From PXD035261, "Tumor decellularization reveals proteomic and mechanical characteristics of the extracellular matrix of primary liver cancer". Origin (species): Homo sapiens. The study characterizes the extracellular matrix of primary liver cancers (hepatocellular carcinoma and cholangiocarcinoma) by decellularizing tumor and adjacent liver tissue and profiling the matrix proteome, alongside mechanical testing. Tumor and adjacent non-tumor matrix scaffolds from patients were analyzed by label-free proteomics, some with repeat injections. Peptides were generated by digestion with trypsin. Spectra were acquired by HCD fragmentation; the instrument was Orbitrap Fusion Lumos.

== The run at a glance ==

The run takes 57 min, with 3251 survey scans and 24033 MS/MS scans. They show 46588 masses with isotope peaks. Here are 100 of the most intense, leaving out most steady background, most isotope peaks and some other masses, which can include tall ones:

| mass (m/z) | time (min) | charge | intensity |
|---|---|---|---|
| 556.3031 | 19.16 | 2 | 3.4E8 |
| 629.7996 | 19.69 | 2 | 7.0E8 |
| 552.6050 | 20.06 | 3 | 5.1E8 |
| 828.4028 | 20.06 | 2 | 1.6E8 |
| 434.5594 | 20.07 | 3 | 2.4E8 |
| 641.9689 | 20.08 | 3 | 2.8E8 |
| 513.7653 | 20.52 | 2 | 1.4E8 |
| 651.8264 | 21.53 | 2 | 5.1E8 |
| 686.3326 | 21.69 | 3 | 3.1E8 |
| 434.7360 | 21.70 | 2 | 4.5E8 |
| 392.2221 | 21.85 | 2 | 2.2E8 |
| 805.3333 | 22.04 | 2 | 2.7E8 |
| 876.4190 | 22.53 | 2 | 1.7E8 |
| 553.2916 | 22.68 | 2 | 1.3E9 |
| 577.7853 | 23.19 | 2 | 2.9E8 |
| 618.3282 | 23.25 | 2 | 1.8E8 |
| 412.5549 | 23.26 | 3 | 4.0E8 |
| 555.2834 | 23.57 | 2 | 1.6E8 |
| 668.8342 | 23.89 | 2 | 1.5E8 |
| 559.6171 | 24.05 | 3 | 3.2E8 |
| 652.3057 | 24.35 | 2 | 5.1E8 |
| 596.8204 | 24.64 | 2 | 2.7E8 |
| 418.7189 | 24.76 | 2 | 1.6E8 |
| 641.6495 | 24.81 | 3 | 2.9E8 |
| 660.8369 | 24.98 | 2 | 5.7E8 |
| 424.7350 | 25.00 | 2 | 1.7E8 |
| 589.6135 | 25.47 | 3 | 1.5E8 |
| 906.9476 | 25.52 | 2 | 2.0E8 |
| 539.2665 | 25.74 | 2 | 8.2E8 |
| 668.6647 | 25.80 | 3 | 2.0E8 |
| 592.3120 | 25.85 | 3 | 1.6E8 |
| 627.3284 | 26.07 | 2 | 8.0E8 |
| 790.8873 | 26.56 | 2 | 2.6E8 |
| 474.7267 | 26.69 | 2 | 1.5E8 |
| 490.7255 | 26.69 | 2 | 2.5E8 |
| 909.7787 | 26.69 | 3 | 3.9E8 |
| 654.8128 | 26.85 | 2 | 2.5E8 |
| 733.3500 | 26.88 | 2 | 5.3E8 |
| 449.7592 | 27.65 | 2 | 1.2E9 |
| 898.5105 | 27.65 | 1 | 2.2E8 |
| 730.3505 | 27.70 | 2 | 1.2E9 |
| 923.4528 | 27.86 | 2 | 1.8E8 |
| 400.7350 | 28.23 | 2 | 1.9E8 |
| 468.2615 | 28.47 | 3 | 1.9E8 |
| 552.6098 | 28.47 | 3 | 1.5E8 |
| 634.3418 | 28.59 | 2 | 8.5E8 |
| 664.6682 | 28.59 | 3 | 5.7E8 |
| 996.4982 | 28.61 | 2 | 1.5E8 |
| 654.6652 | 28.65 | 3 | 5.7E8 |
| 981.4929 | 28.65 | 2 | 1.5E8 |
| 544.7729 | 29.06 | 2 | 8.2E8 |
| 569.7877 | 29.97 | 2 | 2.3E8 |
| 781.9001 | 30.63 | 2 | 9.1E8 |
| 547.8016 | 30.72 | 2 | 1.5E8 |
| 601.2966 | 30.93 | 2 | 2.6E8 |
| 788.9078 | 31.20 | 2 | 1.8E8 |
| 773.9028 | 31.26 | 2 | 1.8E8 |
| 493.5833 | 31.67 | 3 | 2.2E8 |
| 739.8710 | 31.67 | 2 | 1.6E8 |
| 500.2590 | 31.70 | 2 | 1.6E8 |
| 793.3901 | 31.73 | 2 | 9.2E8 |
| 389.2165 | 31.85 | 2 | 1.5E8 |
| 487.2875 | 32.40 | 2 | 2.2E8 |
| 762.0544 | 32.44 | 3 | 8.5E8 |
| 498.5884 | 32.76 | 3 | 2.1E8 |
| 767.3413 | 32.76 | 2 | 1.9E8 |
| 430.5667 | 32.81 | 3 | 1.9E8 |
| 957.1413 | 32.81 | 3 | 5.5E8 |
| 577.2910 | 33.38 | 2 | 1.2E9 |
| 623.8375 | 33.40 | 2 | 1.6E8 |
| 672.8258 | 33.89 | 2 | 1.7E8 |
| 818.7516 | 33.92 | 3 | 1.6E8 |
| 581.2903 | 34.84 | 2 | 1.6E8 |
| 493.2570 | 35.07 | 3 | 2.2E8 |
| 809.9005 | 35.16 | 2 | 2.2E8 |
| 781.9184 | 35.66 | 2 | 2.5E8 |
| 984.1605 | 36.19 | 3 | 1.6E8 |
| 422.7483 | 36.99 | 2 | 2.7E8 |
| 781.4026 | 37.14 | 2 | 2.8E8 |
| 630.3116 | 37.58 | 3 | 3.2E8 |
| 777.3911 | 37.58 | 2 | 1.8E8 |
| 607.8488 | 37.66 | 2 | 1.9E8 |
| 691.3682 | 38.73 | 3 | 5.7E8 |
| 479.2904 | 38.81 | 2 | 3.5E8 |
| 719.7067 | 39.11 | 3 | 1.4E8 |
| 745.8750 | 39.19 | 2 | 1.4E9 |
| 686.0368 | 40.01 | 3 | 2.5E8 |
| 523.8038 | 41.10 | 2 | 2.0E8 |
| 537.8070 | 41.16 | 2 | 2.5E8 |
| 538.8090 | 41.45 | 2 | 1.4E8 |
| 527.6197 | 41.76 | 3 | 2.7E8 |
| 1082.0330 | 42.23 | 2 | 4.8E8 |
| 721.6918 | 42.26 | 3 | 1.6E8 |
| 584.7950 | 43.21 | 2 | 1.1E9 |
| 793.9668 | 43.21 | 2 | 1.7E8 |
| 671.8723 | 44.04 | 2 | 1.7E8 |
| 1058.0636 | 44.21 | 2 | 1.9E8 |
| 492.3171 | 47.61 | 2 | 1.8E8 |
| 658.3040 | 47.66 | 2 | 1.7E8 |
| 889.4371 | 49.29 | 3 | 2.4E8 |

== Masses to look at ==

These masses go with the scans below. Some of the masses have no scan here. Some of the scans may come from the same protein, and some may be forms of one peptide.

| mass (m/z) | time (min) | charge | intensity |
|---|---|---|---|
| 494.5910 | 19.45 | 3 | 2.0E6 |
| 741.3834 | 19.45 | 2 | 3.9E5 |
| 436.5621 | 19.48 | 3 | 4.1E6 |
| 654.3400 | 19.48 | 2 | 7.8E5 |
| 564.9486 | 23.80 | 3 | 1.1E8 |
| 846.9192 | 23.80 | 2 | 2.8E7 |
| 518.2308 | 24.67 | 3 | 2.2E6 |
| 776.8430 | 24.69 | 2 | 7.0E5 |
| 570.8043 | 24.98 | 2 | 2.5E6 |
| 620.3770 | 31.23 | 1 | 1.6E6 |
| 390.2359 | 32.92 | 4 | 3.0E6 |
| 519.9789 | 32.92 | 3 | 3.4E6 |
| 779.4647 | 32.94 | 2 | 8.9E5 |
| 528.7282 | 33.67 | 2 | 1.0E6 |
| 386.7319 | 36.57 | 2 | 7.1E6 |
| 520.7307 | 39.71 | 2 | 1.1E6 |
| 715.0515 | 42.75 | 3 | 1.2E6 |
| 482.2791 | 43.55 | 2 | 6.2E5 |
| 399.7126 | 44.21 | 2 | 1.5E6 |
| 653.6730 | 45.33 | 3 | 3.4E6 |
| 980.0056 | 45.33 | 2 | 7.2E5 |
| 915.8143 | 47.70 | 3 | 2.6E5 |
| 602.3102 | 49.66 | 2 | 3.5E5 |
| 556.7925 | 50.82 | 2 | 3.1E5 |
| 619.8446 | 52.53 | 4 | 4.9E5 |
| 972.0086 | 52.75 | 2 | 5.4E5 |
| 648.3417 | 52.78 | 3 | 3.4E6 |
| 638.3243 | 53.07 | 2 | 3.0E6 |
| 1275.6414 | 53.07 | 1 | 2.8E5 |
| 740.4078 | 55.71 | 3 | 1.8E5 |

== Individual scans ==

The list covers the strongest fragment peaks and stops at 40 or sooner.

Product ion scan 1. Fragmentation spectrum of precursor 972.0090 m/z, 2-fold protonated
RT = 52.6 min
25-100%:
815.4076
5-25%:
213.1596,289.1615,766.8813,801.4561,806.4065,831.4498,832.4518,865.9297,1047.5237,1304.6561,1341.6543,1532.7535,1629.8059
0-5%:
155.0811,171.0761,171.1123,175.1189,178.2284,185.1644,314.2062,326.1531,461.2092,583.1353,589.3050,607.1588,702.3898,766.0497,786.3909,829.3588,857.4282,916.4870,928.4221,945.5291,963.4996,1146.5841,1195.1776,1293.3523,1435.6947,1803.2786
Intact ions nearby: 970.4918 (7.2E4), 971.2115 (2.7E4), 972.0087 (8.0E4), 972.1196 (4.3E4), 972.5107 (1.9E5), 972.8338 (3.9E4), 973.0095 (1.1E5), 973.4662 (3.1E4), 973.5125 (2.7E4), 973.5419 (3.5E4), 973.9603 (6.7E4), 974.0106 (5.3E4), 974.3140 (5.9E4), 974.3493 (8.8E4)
Suggested sequence: VLTPPMGTVMDVLKGDNR (very strong, 99%)
Source protein: Transforming growth factor-beta-induced protein ig-h3 (TGFBI, Q15582)
Interpreted peaks:
815.4076 → y15++
1532.7535 → y14
289.1615 → y2
1629.8059 → y15
766.8813 → y14++
801.4561 → y7
1304.6561 → y12
865.9297 → y16++
1047.5237 → y9
213.1596 → b2
806.4065 → y15-H2O++
461.2092 → y4
1435.6947 → y13
702.3898 → y6
916.4870 → y8
185.1644 → a2
326.1531 → int(PPM)
314.2062 → b3
1146.5841 → y10
589.3050 → y5
963.4996 → precursor-NH3++
175.1189 → y1

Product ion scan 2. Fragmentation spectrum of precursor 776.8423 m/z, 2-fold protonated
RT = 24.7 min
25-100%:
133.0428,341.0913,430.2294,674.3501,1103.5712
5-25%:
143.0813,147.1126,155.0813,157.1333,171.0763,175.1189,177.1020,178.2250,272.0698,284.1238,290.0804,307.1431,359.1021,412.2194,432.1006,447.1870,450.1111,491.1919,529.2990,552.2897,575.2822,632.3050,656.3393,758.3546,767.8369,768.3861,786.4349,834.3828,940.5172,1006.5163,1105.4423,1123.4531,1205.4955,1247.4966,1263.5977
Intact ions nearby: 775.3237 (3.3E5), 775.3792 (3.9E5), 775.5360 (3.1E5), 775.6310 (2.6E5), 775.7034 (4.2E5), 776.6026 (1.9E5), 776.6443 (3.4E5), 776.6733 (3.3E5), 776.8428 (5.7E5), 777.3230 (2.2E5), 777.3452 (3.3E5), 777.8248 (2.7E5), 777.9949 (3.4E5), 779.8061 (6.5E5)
Suggested sequence: EC[+57.0215]C[+57.0215]PGYEKVPGEK (very strong, 99%)
Source protein: Transforming growth factor-beta-induced protein ig-h3 (TGFBI, Q15582)
Interpreted peaks:
430.2294 → y4
1103.5712 → y10
674.3501 → int(PGYEKV)
133.0428 → immonium C(cam)
632.3050 → y11++
290.0804 → b2
1123.4531 → b9
767.8369 → precursor-H2O++
575.2822 → int(PGYEK)
1105.4423 → b9-H2O
552.2897 → y10++
1263.5977 → y11
529.2990 → y5
272.0698 → b2-H2O
450.1111 → b3
147.1126 → y1
412.2194 → y4-H2O
1006.5163 → y9
284.1238 → int(PGE)
432.1006 → b3-H2O
786.4349 → y7
447.1870 → int(PGYE)
155.0813 → int(PG)

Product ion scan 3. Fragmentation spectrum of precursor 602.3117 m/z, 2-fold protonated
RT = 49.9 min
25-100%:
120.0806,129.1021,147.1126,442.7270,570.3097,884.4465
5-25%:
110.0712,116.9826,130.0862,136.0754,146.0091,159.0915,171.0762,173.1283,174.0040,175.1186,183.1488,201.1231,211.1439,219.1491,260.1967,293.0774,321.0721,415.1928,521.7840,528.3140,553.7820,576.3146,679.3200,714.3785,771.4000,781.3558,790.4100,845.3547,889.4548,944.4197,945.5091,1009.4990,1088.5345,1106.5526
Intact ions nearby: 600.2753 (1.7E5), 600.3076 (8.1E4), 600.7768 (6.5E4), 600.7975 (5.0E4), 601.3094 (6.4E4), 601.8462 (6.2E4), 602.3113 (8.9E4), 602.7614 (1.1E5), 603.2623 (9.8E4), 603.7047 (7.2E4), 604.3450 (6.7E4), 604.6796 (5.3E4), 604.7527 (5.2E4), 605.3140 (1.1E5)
Suggested sequence: PPMGTVM[+15.9949]DVLK (weak, 55%) / PPM[+15.9949]GTVMDVLK (weak, 40%)
Same sequence; the site is what is uncertain.
Source protein: Transforming growth factor-beta-induced protein ig-h3 (TGFBI, Q15582)
Interpreted peaks, assuming the first:
570.3097 → precursor-CH4SO++
129.1021 → y1-H2O
147.1126 → y1
553.7820 → y10++
845.3547 → b8
260.1967 → y2
521.7840 → y10-CH4SO++
944.4197 → b9
1009.4990 → y9
1106.5526 → y10
130.0862 → y1-NH3
781.3558 → b8-CH4SO
945.5091 → y9-CH4SO

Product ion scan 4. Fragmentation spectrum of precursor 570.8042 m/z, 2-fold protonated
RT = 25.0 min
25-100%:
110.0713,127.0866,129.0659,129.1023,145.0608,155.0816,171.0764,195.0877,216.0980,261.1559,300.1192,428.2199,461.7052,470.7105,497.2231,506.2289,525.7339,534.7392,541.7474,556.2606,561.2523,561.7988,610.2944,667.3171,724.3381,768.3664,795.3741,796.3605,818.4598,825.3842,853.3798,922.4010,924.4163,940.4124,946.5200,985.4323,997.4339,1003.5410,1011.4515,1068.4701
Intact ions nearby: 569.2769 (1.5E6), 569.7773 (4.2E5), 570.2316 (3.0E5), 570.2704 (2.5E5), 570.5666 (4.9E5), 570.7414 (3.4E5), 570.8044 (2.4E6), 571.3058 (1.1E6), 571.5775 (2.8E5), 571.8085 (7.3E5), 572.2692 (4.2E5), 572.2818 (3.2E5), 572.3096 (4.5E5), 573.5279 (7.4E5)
Suggested sequence: HGQTLETLGGK (strong, 85%)
Source protein: Transforming growth factor-beta-induced protein ig-h3 (TGFBI, Q15582)
Interpreted peaks:
110.0713 → immonium H
1003.5410 → y10
261.1559 → y3
195.0877 → b2
129.1023 → y1-H2O
561.7988 → precursor-H2O++
818.4598 → y8
946.5200 → y9

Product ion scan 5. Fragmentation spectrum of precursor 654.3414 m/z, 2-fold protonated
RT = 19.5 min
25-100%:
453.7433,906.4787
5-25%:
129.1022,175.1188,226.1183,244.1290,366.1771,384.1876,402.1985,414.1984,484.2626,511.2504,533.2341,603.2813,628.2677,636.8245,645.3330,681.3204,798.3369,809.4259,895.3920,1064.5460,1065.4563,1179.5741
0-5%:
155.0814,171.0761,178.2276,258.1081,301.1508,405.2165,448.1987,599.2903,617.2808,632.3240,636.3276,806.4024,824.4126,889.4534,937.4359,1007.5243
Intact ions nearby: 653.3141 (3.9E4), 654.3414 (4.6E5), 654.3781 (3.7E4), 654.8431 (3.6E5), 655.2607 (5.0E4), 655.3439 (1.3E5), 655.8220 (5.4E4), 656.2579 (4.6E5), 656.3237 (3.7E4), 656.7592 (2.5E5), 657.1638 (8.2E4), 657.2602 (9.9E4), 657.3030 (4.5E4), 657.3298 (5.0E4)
Suggested sequence: KDGTPPIDAHTR (very strong, 99%)
Source protein: Transforming growth factor-beta-induced protein ig-h3 (TGFBI, Q15582)
Interpreted peaks:
906.4787 → y8
453.7433 → y8++
809.4259 → y7
484.2626 → y4
384.1876 → b4-H2O
244.1290 → b2
1064.5460 → y10
1179.5741 → y11
645.3330 → precursor-H2O++
402.1985 → b4
226.1183 → b2-H2O
175.1188 → y1
824.4126 → b8
889.4534 → y8-NH3
1007.5243 → y9
599.2903 → y5
405.2165 → y7++
301.1508 → b3
806.4024 → b8-H2O

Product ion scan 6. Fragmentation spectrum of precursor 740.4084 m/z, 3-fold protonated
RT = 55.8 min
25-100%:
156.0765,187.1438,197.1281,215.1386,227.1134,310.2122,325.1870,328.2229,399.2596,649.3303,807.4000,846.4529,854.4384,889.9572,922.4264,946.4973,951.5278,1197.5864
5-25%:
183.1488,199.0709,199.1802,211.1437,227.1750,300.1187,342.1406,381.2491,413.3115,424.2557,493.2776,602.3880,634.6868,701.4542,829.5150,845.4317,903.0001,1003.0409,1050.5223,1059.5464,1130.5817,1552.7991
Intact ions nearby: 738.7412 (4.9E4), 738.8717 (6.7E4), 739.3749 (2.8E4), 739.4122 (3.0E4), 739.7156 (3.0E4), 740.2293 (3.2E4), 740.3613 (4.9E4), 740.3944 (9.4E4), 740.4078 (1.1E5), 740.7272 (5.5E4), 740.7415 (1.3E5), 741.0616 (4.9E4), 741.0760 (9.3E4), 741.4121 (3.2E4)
Suggested sequence: LTLLAPLNSVFKDGTPPIDAH (very strong, 99%)
Source protein: Transforming growth factor-beta-induced protein ig-h3 (TGFBI, Q15582)
Interpreted peaks:
854.4384 → y16++
649.3303 → y6
310.2122 → b3-H2O
889.9572 → y17++
156.0765 → y1
215.1386 → b2
197.1281 → b2-H2O
187.1438 → a2
922.4264 → y9
227.1134 → y2
328.2229 → b3
946.4973 → y18++
1197.5864 → y11
807.4000 → y8
399.2596 → int(TLLA)
325.1870 → int(PLN)
227.1750 → int(LL)
342.1406 → y3
199.1802 → int(LL-CO)
183.1488 → int(PL-CO)
1050.5223 → y10
1003.0409 → y19++
211.1437 → int(PL)
845.4317 → y16-H2O++

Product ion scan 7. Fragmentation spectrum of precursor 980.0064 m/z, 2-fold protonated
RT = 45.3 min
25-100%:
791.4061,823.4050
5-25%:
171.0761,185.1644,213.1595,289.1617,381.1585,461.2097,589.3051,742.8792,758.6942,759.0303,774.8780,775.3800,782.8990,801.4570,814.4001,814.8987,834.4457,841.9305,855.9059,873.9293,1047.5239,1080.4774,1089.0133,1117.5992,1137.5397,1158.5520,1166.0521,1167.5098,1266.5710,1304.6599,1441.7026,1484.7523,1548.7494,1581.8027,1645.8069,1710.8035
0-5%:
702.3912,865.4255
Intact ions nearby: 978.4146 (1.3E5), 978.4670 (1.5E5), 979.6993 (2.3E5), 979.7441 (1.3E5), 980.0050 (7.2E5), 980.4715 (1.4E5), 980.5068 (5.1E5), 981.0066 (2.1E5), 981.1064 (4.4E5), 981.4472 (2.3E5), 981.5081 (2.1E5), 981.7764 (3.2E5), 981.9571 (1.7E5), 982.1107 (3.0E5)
Compared with scan 1, the neutral mass is about 15.99 Da heavier. Recurring here: scan 1's b2, y2, y4, y5, y6, y7, y9 and y12. Moved by the same mass, divided by the ion's charge: that scan's y14 to 1548.7494, y14++ to 774.8780, y15 to 1645.8069, y15++ to 823.4050, y16++ to 873.9293.
Suggested sequence: VLTPPM[+15.9949]GTVMDVLKGDNR (very strong, 99%)
Source protein: Transforming growth factor-beta-induced protein ig-h3 (TGFBI, Q15582)
Interpreted peaks:
823.4050 → y15++
791.4061 → y15-CH4SO++
289.1617 → y2
1484.7523 → y14-CH4SO
1304.6599 → y12
1548.7494 → y14
775.3800 → y14++ 13C
801.4570 → y7
774.8780 → y14++
213.1595 → b2
742.8792 → y14-CH4SO++
1047.5239 → y9
1158.5520 → b11
873.9293 → y16++
814.8987 → y15-NH3++
461.2097 → y4
1645.8069 → y15
1581.8027 → y15-CH4SO
814.4001 → y15-H2O++
185.1644 → a2
841.9305 → y16-CH4SO++
589.3051 → y5
702.3912 → y6

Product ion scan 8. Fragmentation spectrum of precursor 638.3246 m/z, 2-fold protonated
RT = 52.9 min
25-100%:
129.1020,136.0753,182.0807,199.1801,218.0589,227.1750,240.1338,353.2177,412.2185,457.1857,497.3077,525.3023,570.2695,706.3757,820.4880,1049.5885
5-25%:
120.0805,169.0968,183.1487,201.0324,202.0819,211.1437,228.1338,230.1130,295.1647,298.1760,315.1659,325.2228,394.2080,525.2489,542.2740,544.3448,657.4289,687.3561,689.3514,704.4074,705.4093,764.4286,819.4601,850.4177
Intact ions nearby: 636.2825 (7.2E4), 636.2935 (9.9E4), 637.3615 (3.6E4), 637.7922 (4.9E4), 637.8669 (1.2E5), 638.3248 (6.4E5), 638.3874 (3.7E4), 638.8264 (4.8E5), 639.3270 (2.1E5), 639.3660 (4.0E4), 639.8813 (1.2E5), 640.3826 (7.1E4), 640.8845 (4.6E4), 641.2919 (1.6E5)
Suggested sequence: GC[+57.0215]PAALPLSNLY (strong, 85%)
Source protein: Transforming growth factor-beta-induced protein ig-h3 (TGFBI, Q15582)
Interpreted peaks:
706.3757 → y6
570.2695 → b6
525.3023 → int(PLSNL)
240.1338 → int(PAA)
457.1857 → b5
218.0589 → b2
412.2185 → int(PLSN)
353.2177 → int(PAAL)
136.0753 → immonium Y
182.0807 → y1
315.1659 → int(LSN)
542.2740 → a6
689.3514 → y6-NH3
819.4601 → y7
295.1647 → y2
298.1760 → int(PLS)

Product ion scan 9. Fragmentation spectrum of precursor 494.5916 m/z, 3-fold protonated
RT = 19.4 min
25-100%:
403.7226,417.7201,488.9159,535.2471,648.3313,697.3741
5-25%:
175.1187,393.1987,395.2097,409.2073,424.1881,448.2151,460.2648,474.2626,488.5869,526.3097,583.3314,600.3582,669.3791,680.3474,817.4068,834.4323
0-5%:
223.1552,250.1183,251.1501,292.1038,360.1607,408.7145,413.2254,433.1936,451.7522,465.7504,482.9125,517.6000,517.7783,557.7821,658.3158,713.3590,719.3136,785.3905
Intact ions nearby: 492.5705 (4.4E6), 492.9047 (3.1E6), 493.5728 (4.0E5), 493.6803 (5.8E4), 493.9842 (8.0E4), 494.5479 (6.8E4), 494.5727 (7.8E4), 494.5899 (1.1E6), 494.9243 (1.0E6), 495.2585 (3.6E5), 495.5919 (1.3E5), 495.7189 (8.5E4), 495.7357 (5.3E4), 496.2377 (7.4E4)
Suggested sequence: RQAGLGNHLSGSER (very strong, 99%)
Source protein: Transforming growth factor-beta-induced protein ig-h3 (TGFBI, Q15582)
Interpreted peaks:
535.2471 → y5
697.3741 → b7
648.3313 → y6
417.7201 → b8++
488.9159 → precursor-NH3+++
448.2151 → y4
393.1987 → y7++
175.1187 → y1
409.2073 → b8-NH3++
583.3314 → b6
669.3791 → a7
834.4323 → b8
817.4068 → b8-NH3
474.2626 → b9++
488.5869 → precursor-H2O+++
526.3097 → b5
680.3474 → b7-NH3
413.2254 → b4
517.7783 → b10++
785.3905 → y7
408.7145 → b8-H2O++
251.1501 → int(HL)
465.7504 → b9-NH3++
223.1552 → int(HL-CO)

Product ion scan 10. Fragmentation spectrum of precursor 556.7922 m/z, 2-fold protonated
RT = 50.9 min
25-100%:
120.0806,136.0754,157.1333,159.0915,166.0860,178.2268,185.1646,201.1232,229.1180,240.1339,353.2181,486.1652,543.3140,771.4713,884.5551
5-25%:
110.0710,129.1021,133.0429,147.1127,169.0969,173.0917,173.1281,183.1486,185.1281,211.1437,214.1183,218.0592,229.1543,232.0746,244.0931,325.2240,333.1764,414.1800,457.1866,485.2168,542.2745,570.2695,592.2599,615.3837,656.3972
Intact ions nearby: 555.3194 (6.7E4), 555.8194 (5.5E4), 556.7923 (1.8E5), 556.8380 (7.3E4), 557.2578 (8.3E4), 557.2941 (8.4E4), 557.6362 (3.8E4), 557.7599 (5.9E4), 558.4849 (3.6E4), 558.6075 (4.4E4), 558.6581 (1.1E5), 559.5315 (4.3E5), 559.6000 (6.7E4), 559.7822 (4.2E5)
Relative to scan 8, the neutral mass is about 163.06 Da lighter. The peaks in common include scan 8's b2, b5 and b6. Shifted by that mass: that scan's y6 to 543.3140 (y5 here), y7 to 656.3972 (y6 here).
Suggested sequence: GC[+57.0215]PAALPLSNL (moderate, 80%)
Source protein: Transforming growth factor-beta-induced protein ig-h3 (TGFBI, Q15582), if the peptide is right
Interpreted peaks:
543.3140 → y5
229.1180 → y2-NH3
656.3972 → y6
570.2695 → b6
218.0592 → b2
457.1866 → b5
333.1764 → y3
542.2745 → a6
133.0429 → immonium C(cam)

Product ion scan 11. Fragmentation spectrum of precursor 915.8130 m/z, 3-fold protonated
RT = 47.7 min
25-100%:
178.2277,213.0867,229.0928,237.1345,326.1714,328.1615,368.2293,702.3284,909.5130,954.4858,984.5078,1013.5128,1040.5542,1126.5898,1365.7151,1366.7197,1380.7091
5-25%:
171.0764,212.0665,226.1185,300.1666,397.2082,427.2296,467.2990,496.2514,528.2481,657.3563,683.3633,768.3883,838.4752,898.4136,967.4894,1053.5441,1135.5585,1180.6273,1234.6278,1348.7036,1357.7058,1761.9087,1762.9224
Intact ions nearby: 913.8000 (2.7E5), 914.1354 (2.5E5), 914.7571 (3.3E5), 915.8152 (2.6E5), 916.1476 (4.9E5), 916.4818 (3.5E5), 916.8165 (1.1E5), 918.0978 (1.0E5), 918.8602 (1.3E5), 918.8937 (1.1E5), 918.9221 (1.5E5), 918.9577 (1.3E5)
Suggested sequence: NNVVSVNKEPVAEPDIMATNGVVHVI (strong, 90%)
Source protein: Transforming growth factor-beta-induced protein ig-h3 (TGFBI, Q15582)
Interpreted peaks:
328.1615 → b3
229.0928 → b2
1366.7197 → y13 13C
1365.7151 → y13
984.5078 → b9
1040.5542 → y10
368.2293 → y3
326.1714 → int(EPV)
213.0867 → int(PD)
909.5130 → y9
237.1345 → int(VH)
1380.7091 → b13
954.4858 → b18++
427.2296 → b4
838.4752 → y8
212.0665 → b2-NH3
1234.6278 → b12-NH3
1348.7036 → y13-NH3
1762.9224 → y17 13C
467.2990 → y4
397.2082 → int(EPVA)
300.1666 → a3
683.3633 → y13++
1180.6273 → b11
528.2481 → int(PDIMA)
967.4894 → b9-NH3
496.2514 → b5-H2O
1761.9087 → y17

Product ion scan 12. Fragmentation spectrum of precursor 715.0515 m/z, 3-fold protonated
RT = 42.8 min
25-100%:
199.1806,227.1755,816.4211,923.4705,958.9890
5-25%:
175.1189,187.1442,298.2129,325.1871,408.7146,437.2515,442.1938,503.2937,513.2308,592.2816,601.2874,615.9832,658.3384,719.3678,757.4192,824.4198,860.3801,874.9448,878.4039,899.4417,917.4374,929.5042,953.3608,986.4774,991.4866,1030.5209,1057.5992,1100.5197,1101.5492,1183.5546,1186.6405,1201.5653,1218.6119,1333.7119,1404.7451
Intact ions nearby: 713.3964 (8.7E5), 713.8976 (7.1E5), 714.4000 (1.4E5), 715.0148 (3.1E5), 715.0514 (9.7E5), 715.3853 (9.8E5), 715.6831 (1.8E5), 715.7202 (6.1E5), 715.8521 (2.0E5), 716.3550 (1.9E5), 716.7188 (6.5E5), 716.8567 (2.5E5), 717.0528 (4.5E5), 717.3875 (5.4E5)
Suggested sequence: LLAPTNEAFEKIPSETLNR (very strong, 99%)
Source protein: Transforming growth factor-beta-induced protein ig-h3 (TGFBI, Q15582)
Interpreted peaks:
816.4211 → y7
227.1755 → b2
923.4705 → y16++
199.1806 → a2
958.9890 → y17++
408.7146 → y7++
929.5042 → y8
1333.7119 → y11
1186.6405 → y10
1057.5992 → y9
874.9448 → y15++
513.2308 → int(PTNEA)
1404.7451 → y12
719.3678 → y6
615.9832 → y16+++
175.1189 → y1
442.1938 → int(PTNE)
503.2937 → y4
298.2129 → b3
824.4198 → y14++

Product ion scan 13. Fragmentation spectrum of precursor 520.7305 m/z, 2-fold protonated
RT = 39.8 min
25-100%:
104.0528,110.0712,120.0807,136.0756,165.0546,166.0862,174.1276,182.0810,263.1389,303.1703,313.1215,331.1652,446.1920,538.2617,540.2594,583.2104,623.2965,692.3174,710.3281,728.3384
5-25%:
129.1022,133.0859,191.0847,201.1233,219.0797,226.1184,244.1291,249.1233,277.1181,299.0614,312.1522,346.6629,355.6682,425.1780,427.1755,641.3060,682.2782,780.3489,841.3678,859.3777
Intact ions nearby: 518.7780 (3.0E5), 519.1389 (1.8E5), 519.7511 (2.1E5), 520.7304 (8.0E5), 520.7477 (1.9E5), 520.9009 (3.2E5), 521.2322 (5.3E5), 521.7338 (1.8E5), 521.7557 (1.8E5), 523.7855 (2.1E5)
Suggested sequence: HGMTLTSMY (very strong, 99%)
Source protein: Transforming growth factor-beta-induced protein ig-h3 (TGFBI, Q15582)
Interpreted peaks:
182.0810 → y1
710.3281 → b7-H2O
104.0528 → immonium M
728.3384 → b7
136.0756 → immonium Y
623.2965 → b6-H2O
540.2594 → b5
313.1215 → y2
110.0712 → immonium H
841.3678 → b8-H2O
427.1755 → b4
355.6682 → b7-H2O++
641.3060 → b6
191.0847 → int(SM-CO)
859.3777 → b8
219.0797 → int(SM)
312.1522 → b6-H2O++

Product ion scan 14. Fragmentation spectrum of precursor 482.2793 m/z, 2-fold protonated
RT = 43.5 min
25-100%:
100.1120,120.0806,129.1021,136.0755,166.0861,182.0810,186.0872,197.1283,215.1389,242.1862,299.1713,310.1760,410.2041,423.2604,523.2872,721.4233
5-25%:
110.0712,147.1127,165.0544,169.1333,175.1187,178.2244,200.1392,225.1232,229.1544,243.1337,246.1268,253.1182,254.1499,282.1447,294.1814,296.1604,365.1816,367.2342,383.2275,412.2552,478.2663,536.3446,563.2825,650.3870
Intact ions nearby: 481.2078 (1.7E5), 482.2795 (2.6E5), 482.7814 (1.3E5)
Suggested sequence: ELANILKY (very strong, 99%)
Source protein: Transforming growth factor-beta-induced protein ig-h3 (TGFBI, Q15582)
Interpreted peaks:
215.1389 → a2
310.1760 → y2
136.0755 → immonium Y
523.2872 → b5-H2O
721.4233 → y6
182.0810 → y1
299.1713 → int(LAN)
423.2604 → y3
410.2041 → b4-H2O
650.3870 → y5
225.1232 → b2-H2O
296.1604 → b3-H2O
243.1337 → b2
536.3446 → y4
383.2275 → b7-NH3++
412.2552 → int(LANI)

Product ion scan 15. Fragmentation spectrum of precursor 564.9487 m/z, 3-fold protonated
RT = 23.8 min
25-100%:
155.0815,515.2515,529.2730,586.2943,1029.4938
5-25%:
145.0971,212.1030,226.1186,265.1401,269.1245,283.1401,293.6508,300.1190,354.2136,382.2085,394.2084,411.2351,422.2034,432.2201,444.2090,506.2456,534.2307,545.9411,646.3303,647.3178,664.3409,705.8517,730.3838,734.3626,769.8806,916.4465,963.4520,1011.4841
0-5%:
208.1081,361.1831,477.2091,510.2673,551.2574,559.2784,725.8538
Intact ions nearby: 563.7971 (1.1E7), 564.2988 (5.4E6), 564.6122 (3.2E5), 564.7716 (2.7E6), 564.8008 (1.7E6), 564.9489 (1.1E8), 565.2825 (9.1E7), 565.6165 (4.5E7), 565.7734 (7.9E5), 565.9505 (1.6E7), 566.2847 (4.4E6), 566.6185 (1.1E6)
Suggested sequence: ADLNHLGALGSDNPGNK (strong, 90%)
Source protein: Ubiquitin carboxyl-terminal hydrolase 29 (USP29, Q9HBJ7)
Interpreted peaks:
1029.4938 → y11
515.2515 → y11++
155.0815 → int(PG)
529.2730 → y5
269.1245 → int(NPG)
664.3409 → b6
212.1030 → int(NP)
646.3303 → b6-H2O
647.3178 → b6-NH3
265.1401 → y5++
534.2307 → b5-NH3
506.2456 → y11-H2O++
1011.4841 → y11-H2O
559.2784 → precursor-NH3+++
551.2574 → b5
361.1831 → b7++

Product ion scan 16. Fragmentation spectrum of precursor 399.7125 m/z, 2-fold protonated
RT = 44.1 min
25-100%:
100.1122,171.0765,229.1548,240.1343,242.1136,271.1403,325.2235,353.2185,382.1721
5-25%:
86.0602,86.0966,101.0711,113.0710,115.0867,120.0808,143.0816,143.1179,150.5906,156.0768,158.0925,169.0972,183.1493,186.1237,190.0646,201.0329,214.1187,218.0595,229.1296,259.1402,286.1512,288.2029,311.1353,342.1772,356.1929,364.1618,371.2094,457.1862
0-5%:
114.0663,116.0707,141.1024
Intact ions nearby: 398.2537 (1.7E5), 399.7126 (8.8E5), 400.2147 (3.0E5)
Against scan 8, the neutral mass is about 477.22 Da lighter. Shared peaks include scan 8's b2 and b5. Shifted by that mass: that scan's y6 to 229.1548 (y2 here).
Suggested sequence: GC[+57.0215]PAALPL (weak, 60%)
Source protein: Transforming growth factor-beta-induced protein ig-h3 (TGFBI, Q15582), if the peptide is right
Interpreted peaks:
240.1343 → int(PAA)
229.1548 → y2
353.2185 → int(PAAL)
86.0966 → immonium L/I
218.0595 → b2
457.1862 → b5
190.0646 → a2

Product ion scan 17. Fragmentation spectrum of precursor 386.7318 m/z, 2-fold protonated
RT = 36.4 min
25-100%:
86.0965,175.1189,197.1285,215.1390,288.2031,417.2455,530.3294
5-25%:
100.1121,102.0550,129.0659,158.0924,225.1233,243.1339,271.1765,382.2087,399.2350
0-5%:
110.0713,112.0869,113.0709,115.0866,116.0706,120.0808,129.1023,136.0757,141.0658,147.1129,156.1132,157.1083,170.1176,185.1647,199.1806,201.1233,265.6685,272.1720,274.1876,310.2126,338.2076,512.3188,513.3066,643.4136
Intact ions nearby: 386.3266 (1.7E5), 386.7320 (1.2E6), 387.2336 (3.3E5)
Suggested sequence: ELLGNVK (moderate, 80%) / ELLQAAK (very weak, 10%)
More than one sequence is compatible with the scan.
Source protein: Ubiquitin carboxyl-terminal hydrolase 29 (USP29, Q9HBJ7) (or a close relative), if the peptide is right
Interpreted peaks, assuming the first:
417.2455 → y4
86.0965 → immonium L/I
530.3294 → y5
215.1390 → a2
399.2350 → y4-H2O
243.1339 → b2
225.1233 → b2-H2O
102.0550 → a1
265.6685 → y5++
643.4136 → y6
129.1023 → y1-H2O
338.2076 → b3-H2O
513.3066 → y5-NH3
147.1129 → y1

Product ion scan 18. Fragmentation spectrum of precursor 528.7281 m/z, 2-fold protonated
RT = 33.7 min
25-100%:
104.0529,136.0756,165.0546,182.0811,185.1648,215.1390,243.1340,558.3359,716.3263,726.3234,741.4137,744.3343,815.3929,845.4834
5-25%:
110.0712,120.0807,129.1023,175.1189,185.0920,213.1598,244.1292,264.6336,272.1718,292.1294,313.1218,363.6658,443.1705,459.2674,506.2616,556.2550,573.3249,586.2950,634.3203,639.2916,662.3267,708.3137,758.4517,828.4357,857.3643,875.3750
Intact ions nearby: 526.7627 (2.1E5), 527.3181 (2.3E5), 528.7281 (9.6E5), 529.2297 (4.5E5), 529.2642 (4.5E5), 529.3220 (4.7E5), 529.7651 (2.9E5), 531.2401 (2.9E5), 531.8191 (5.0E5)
Against scan 13, the neutral mass is about 16.00 Da heavier. The peaks in common include scan 13's y1 and y2. Moved by the same mass: scan 13's b4 to 443.1705, b5 to 556.2550, b7 to 744.3343, b8 to 875.3750.
Suggested sequence: HGM[+15.9949]TLTSMY (strong, 95%)
Source protein: Transforming growth factor-beta-induced protein ig-h3 (TGFBI, Q15582)
Interpreted peaks:
182.0811 → y1
136.0756 → immonium Y
726.3234 → b7-H2O
744.3343 → b7
104.0529 → immonium M
110.0712 → immonium H
363.6658 → b7-H2O++
556.2550 → b5
875.3750 → b8
639.2916 → b6-H2O
857.3643 → b8-H2O
313.1218 → y2
443.1705 → b4

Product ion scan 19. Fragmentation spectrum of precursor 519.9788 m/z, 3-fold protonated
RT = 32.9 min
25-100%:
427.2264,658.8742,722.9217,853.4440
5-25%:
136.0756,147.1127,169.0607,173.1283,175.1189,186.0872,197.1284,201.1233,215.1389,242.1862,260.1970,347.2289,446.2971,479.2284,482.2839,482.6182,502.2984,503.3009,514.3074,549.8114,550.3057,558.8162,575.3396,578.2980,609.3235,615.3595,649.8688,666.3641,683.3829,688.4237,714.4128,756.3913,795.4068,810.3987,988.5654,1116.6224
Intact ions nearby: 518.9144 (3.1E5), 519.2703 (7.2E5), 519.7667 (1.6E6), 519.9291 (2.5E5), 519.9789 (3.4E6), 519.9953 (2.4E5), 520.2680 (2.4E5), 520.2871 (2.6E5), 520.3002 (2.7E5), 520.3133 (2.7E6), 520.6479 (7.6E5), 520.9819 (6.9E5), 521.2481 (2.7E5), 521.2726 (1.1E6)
Suggested sequence: LKSLQGDKLEVSLK (very strong, 99%)
Source protein: Transforming growth factor-beta-induced protein ig-h3 (TGFBI, Q15582)
Interpreted peaks:
658.8742 → y12++
722.9217 → y13++
988.5654 → y9
147.1127 → y1
186.0872 → int(QG)
550.3057 → y10-NH3++
173.1283 → int(SL-CO)
215.1389 → y4-NH3++
482.6182 → y13+++ 13C
482.2839 → y13+++
575.3396 → y5
688.4237 → y6
242.1862 → b2
558.8162 → y10++
347.2289 → y3
615.3595 → y11++
649.8688 → b12++
514.3074 → precursor-NH3+++
549.8114 → y10-H2O++
446.2971 → y4
201.1233 → int(SL)
714.4128 → y13-NH3++
1116.6224 → y10
260.1970 → y2

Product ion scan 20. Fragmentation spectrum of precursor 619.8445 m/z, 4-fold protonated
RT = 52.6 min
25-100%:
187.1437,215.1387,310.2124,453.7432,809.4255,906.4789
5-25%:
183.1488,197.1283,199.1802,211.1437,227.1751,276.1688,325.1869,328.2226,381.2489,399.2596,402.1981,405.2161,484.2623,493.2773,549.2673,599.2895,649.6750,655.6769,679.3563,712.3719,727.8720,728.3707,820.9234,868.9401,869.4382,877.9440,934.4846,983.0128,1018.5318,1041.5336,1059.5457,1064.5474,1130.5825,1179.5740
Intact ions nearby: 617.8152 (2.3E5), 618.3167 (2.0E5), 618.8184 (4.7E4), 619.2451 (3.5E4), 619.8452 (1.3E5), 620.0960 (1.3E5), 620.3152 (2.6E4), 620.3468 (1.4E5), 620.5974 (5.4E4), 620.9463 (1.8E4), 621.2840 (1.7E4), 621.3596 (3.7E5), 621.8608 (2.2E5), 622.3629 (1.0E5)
Relative to scan 6, the neutral mass is about 257.15 Da heavier. Recurring here: that scan's b2 and b3. Shifted by that mass: that scan's y2 to 484.2623 (y4 here), y3 to 599.2895 (y5 here), y6 to 906.4789 (y8 here), y8 to 1064.5474 (y10 here), y9 to 1179.5740 (y11 here).
Suggested sequence: LTLLAPLNSVFKDGTPPIDAHTR (very strong, 99%)
Source protein: Transforming growth factor-beta-induced protein ig-h3 (TGFBI, Q15582)
Interpreted peaks:
453.7432 → y8++
809.4255 → y7
310.2124 → b3-H2O
906.4789 → y8
187.1437 → a2
215.1387 → b2
983.0128 → y18++
599.2895 → y5
227.1751 → int(LL)
655.6769 → y18+++
877.9440 → y16++
1179.5740 → y11
484.2623 → y4
199.1802 → int(LL-CO)
1018.5318 → y19++
183.1488 → int(PL-CO)
197.1283 → b2-H2O
712.3719 → y6
934.4846 → y17++
1064.5474 → y10
328.2226 → b3
405.2161 → y7++
325.1869 → int(PLN)
211.1437 → int(PL)
399.2596 → int(TLLA)
679.3563 → y19+++
820.9234 → y15++
869.4382 → y16-NH3++
276.1688 → y2
402.1981 → int(KDGT)
728.3707 → y13++ 13C
727.8720 → y13++
868.9401 → y16-H2O++

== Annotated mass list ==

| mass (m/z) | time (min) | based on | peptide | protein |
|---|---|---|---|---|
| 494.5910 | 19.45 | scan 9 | RQAGLGNHLSGSER | TGFBI |
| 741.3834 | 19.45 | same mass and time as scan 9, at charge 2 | RQAGLGNHLSGSER | TGFBI |
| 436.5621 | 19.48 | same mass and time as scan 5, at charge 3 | KDGTPPIDAHTR | TGFBI |
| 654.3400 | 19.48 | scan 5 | KDGTPPIDAHTR | TGFBI |
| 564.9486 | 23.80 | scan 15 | ADLNHLGALGSDNPGNK | USP29 |
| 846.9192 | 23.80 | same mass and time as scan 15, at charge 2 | ADLNHLGALGSDNPGNK | USP29 |
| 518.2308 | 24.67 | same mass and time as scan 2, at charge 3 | EC[+57.0215]C[+57.0215]PGYEKVPGEK | TGFBI |
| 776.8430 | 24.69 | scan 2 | EC[+57.0215]C[+57.0215]PGYEKVPGEK | TGFBI |
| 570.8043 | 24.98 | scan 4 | HGQTLETLGGK | TGFBI |
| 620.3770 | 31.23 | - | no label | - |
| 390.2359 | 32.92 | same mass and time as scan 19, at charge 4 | LKSLQGDKLEVSLK | TGFBI |
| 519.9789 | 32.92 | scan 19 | LKSLQGDKLEVSLK | TGFBI |
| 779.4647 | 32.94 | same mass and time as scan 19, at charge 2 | LKSLQGDKLEVSLK | TGFBI |
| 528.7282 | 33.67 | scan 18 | HGM[+15.9949]TLTSMY | TGFBI |
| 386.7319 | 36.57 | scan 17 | ELLGNVK (uncertain) | USP29 (or a close relative), if the peptide is right |
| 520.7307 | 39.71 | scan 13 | HGMTLTSMY | TGFBI |
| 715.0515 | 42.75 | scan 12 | LLAPTNEAFEKIPSETLNR | TGFBI |
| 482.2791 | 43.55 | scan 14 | ELANILKY | TGFBI |
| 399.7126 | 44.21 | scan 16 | GC[+57.0215]PAALPL (uncertain) | TGFBI, if the peptide is right |
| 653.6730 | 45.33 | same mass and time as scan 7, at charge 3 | VLTPPM[+15.9949]GTVMDVLKGDNR | TGFBI |
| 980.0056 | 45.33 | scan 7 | VLTPPM[+15.9949]GTVMDVLKGDNR | TGFBI |
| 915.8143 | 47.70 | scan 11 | NNVVSVNKEPVAEPDIMATNGVVHVI | TGFBI |
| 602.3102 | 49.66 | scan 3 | PPMGTVM[+15.9949]DVLK (site uncertain) | TGFBI |
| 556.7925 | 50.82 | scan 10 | GC[+57.0215]PAALPLSNL (uncertain) | TGFBI, if the peptide is right |
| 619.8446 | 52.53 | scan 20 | LTLLAPLNSVFKDGTPPIDAHTR | TGFBI |
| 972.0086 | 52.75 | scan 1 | VLTPPMGTVMDVLKGDNR | TGFBI |
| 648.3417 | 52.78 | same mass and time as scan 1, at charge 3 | VLTPPMGTVMDVLKGDNR | TGFBI |
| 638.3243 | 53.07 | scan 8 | GC[+57.0215]PAALPLSNLY | TGFBI |
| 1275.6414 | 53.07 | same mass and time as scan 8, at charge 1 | GC[+57.0215]PAALPLSNLY | TGFBI |
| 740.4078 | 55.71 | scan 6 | LTLLAPLNSVFKDGTPPIDAH | TGFBI |

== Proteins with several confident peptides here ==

- Scans 1, 2, 3, 4, 5, 6, 7, 8, 9, 11, 12, 13, 14, 18, 19 and 20: 14 peptides of Transforming growth factor-beta-induced protein ig-h3 (TGFBI, Q15582). These scans cover residues 83-107, 187-195, 277-295, 396-432, 451-461, 497-514, 564-571 and 589-628 of its 683 residues. Scans 10 and 16 may belong here too.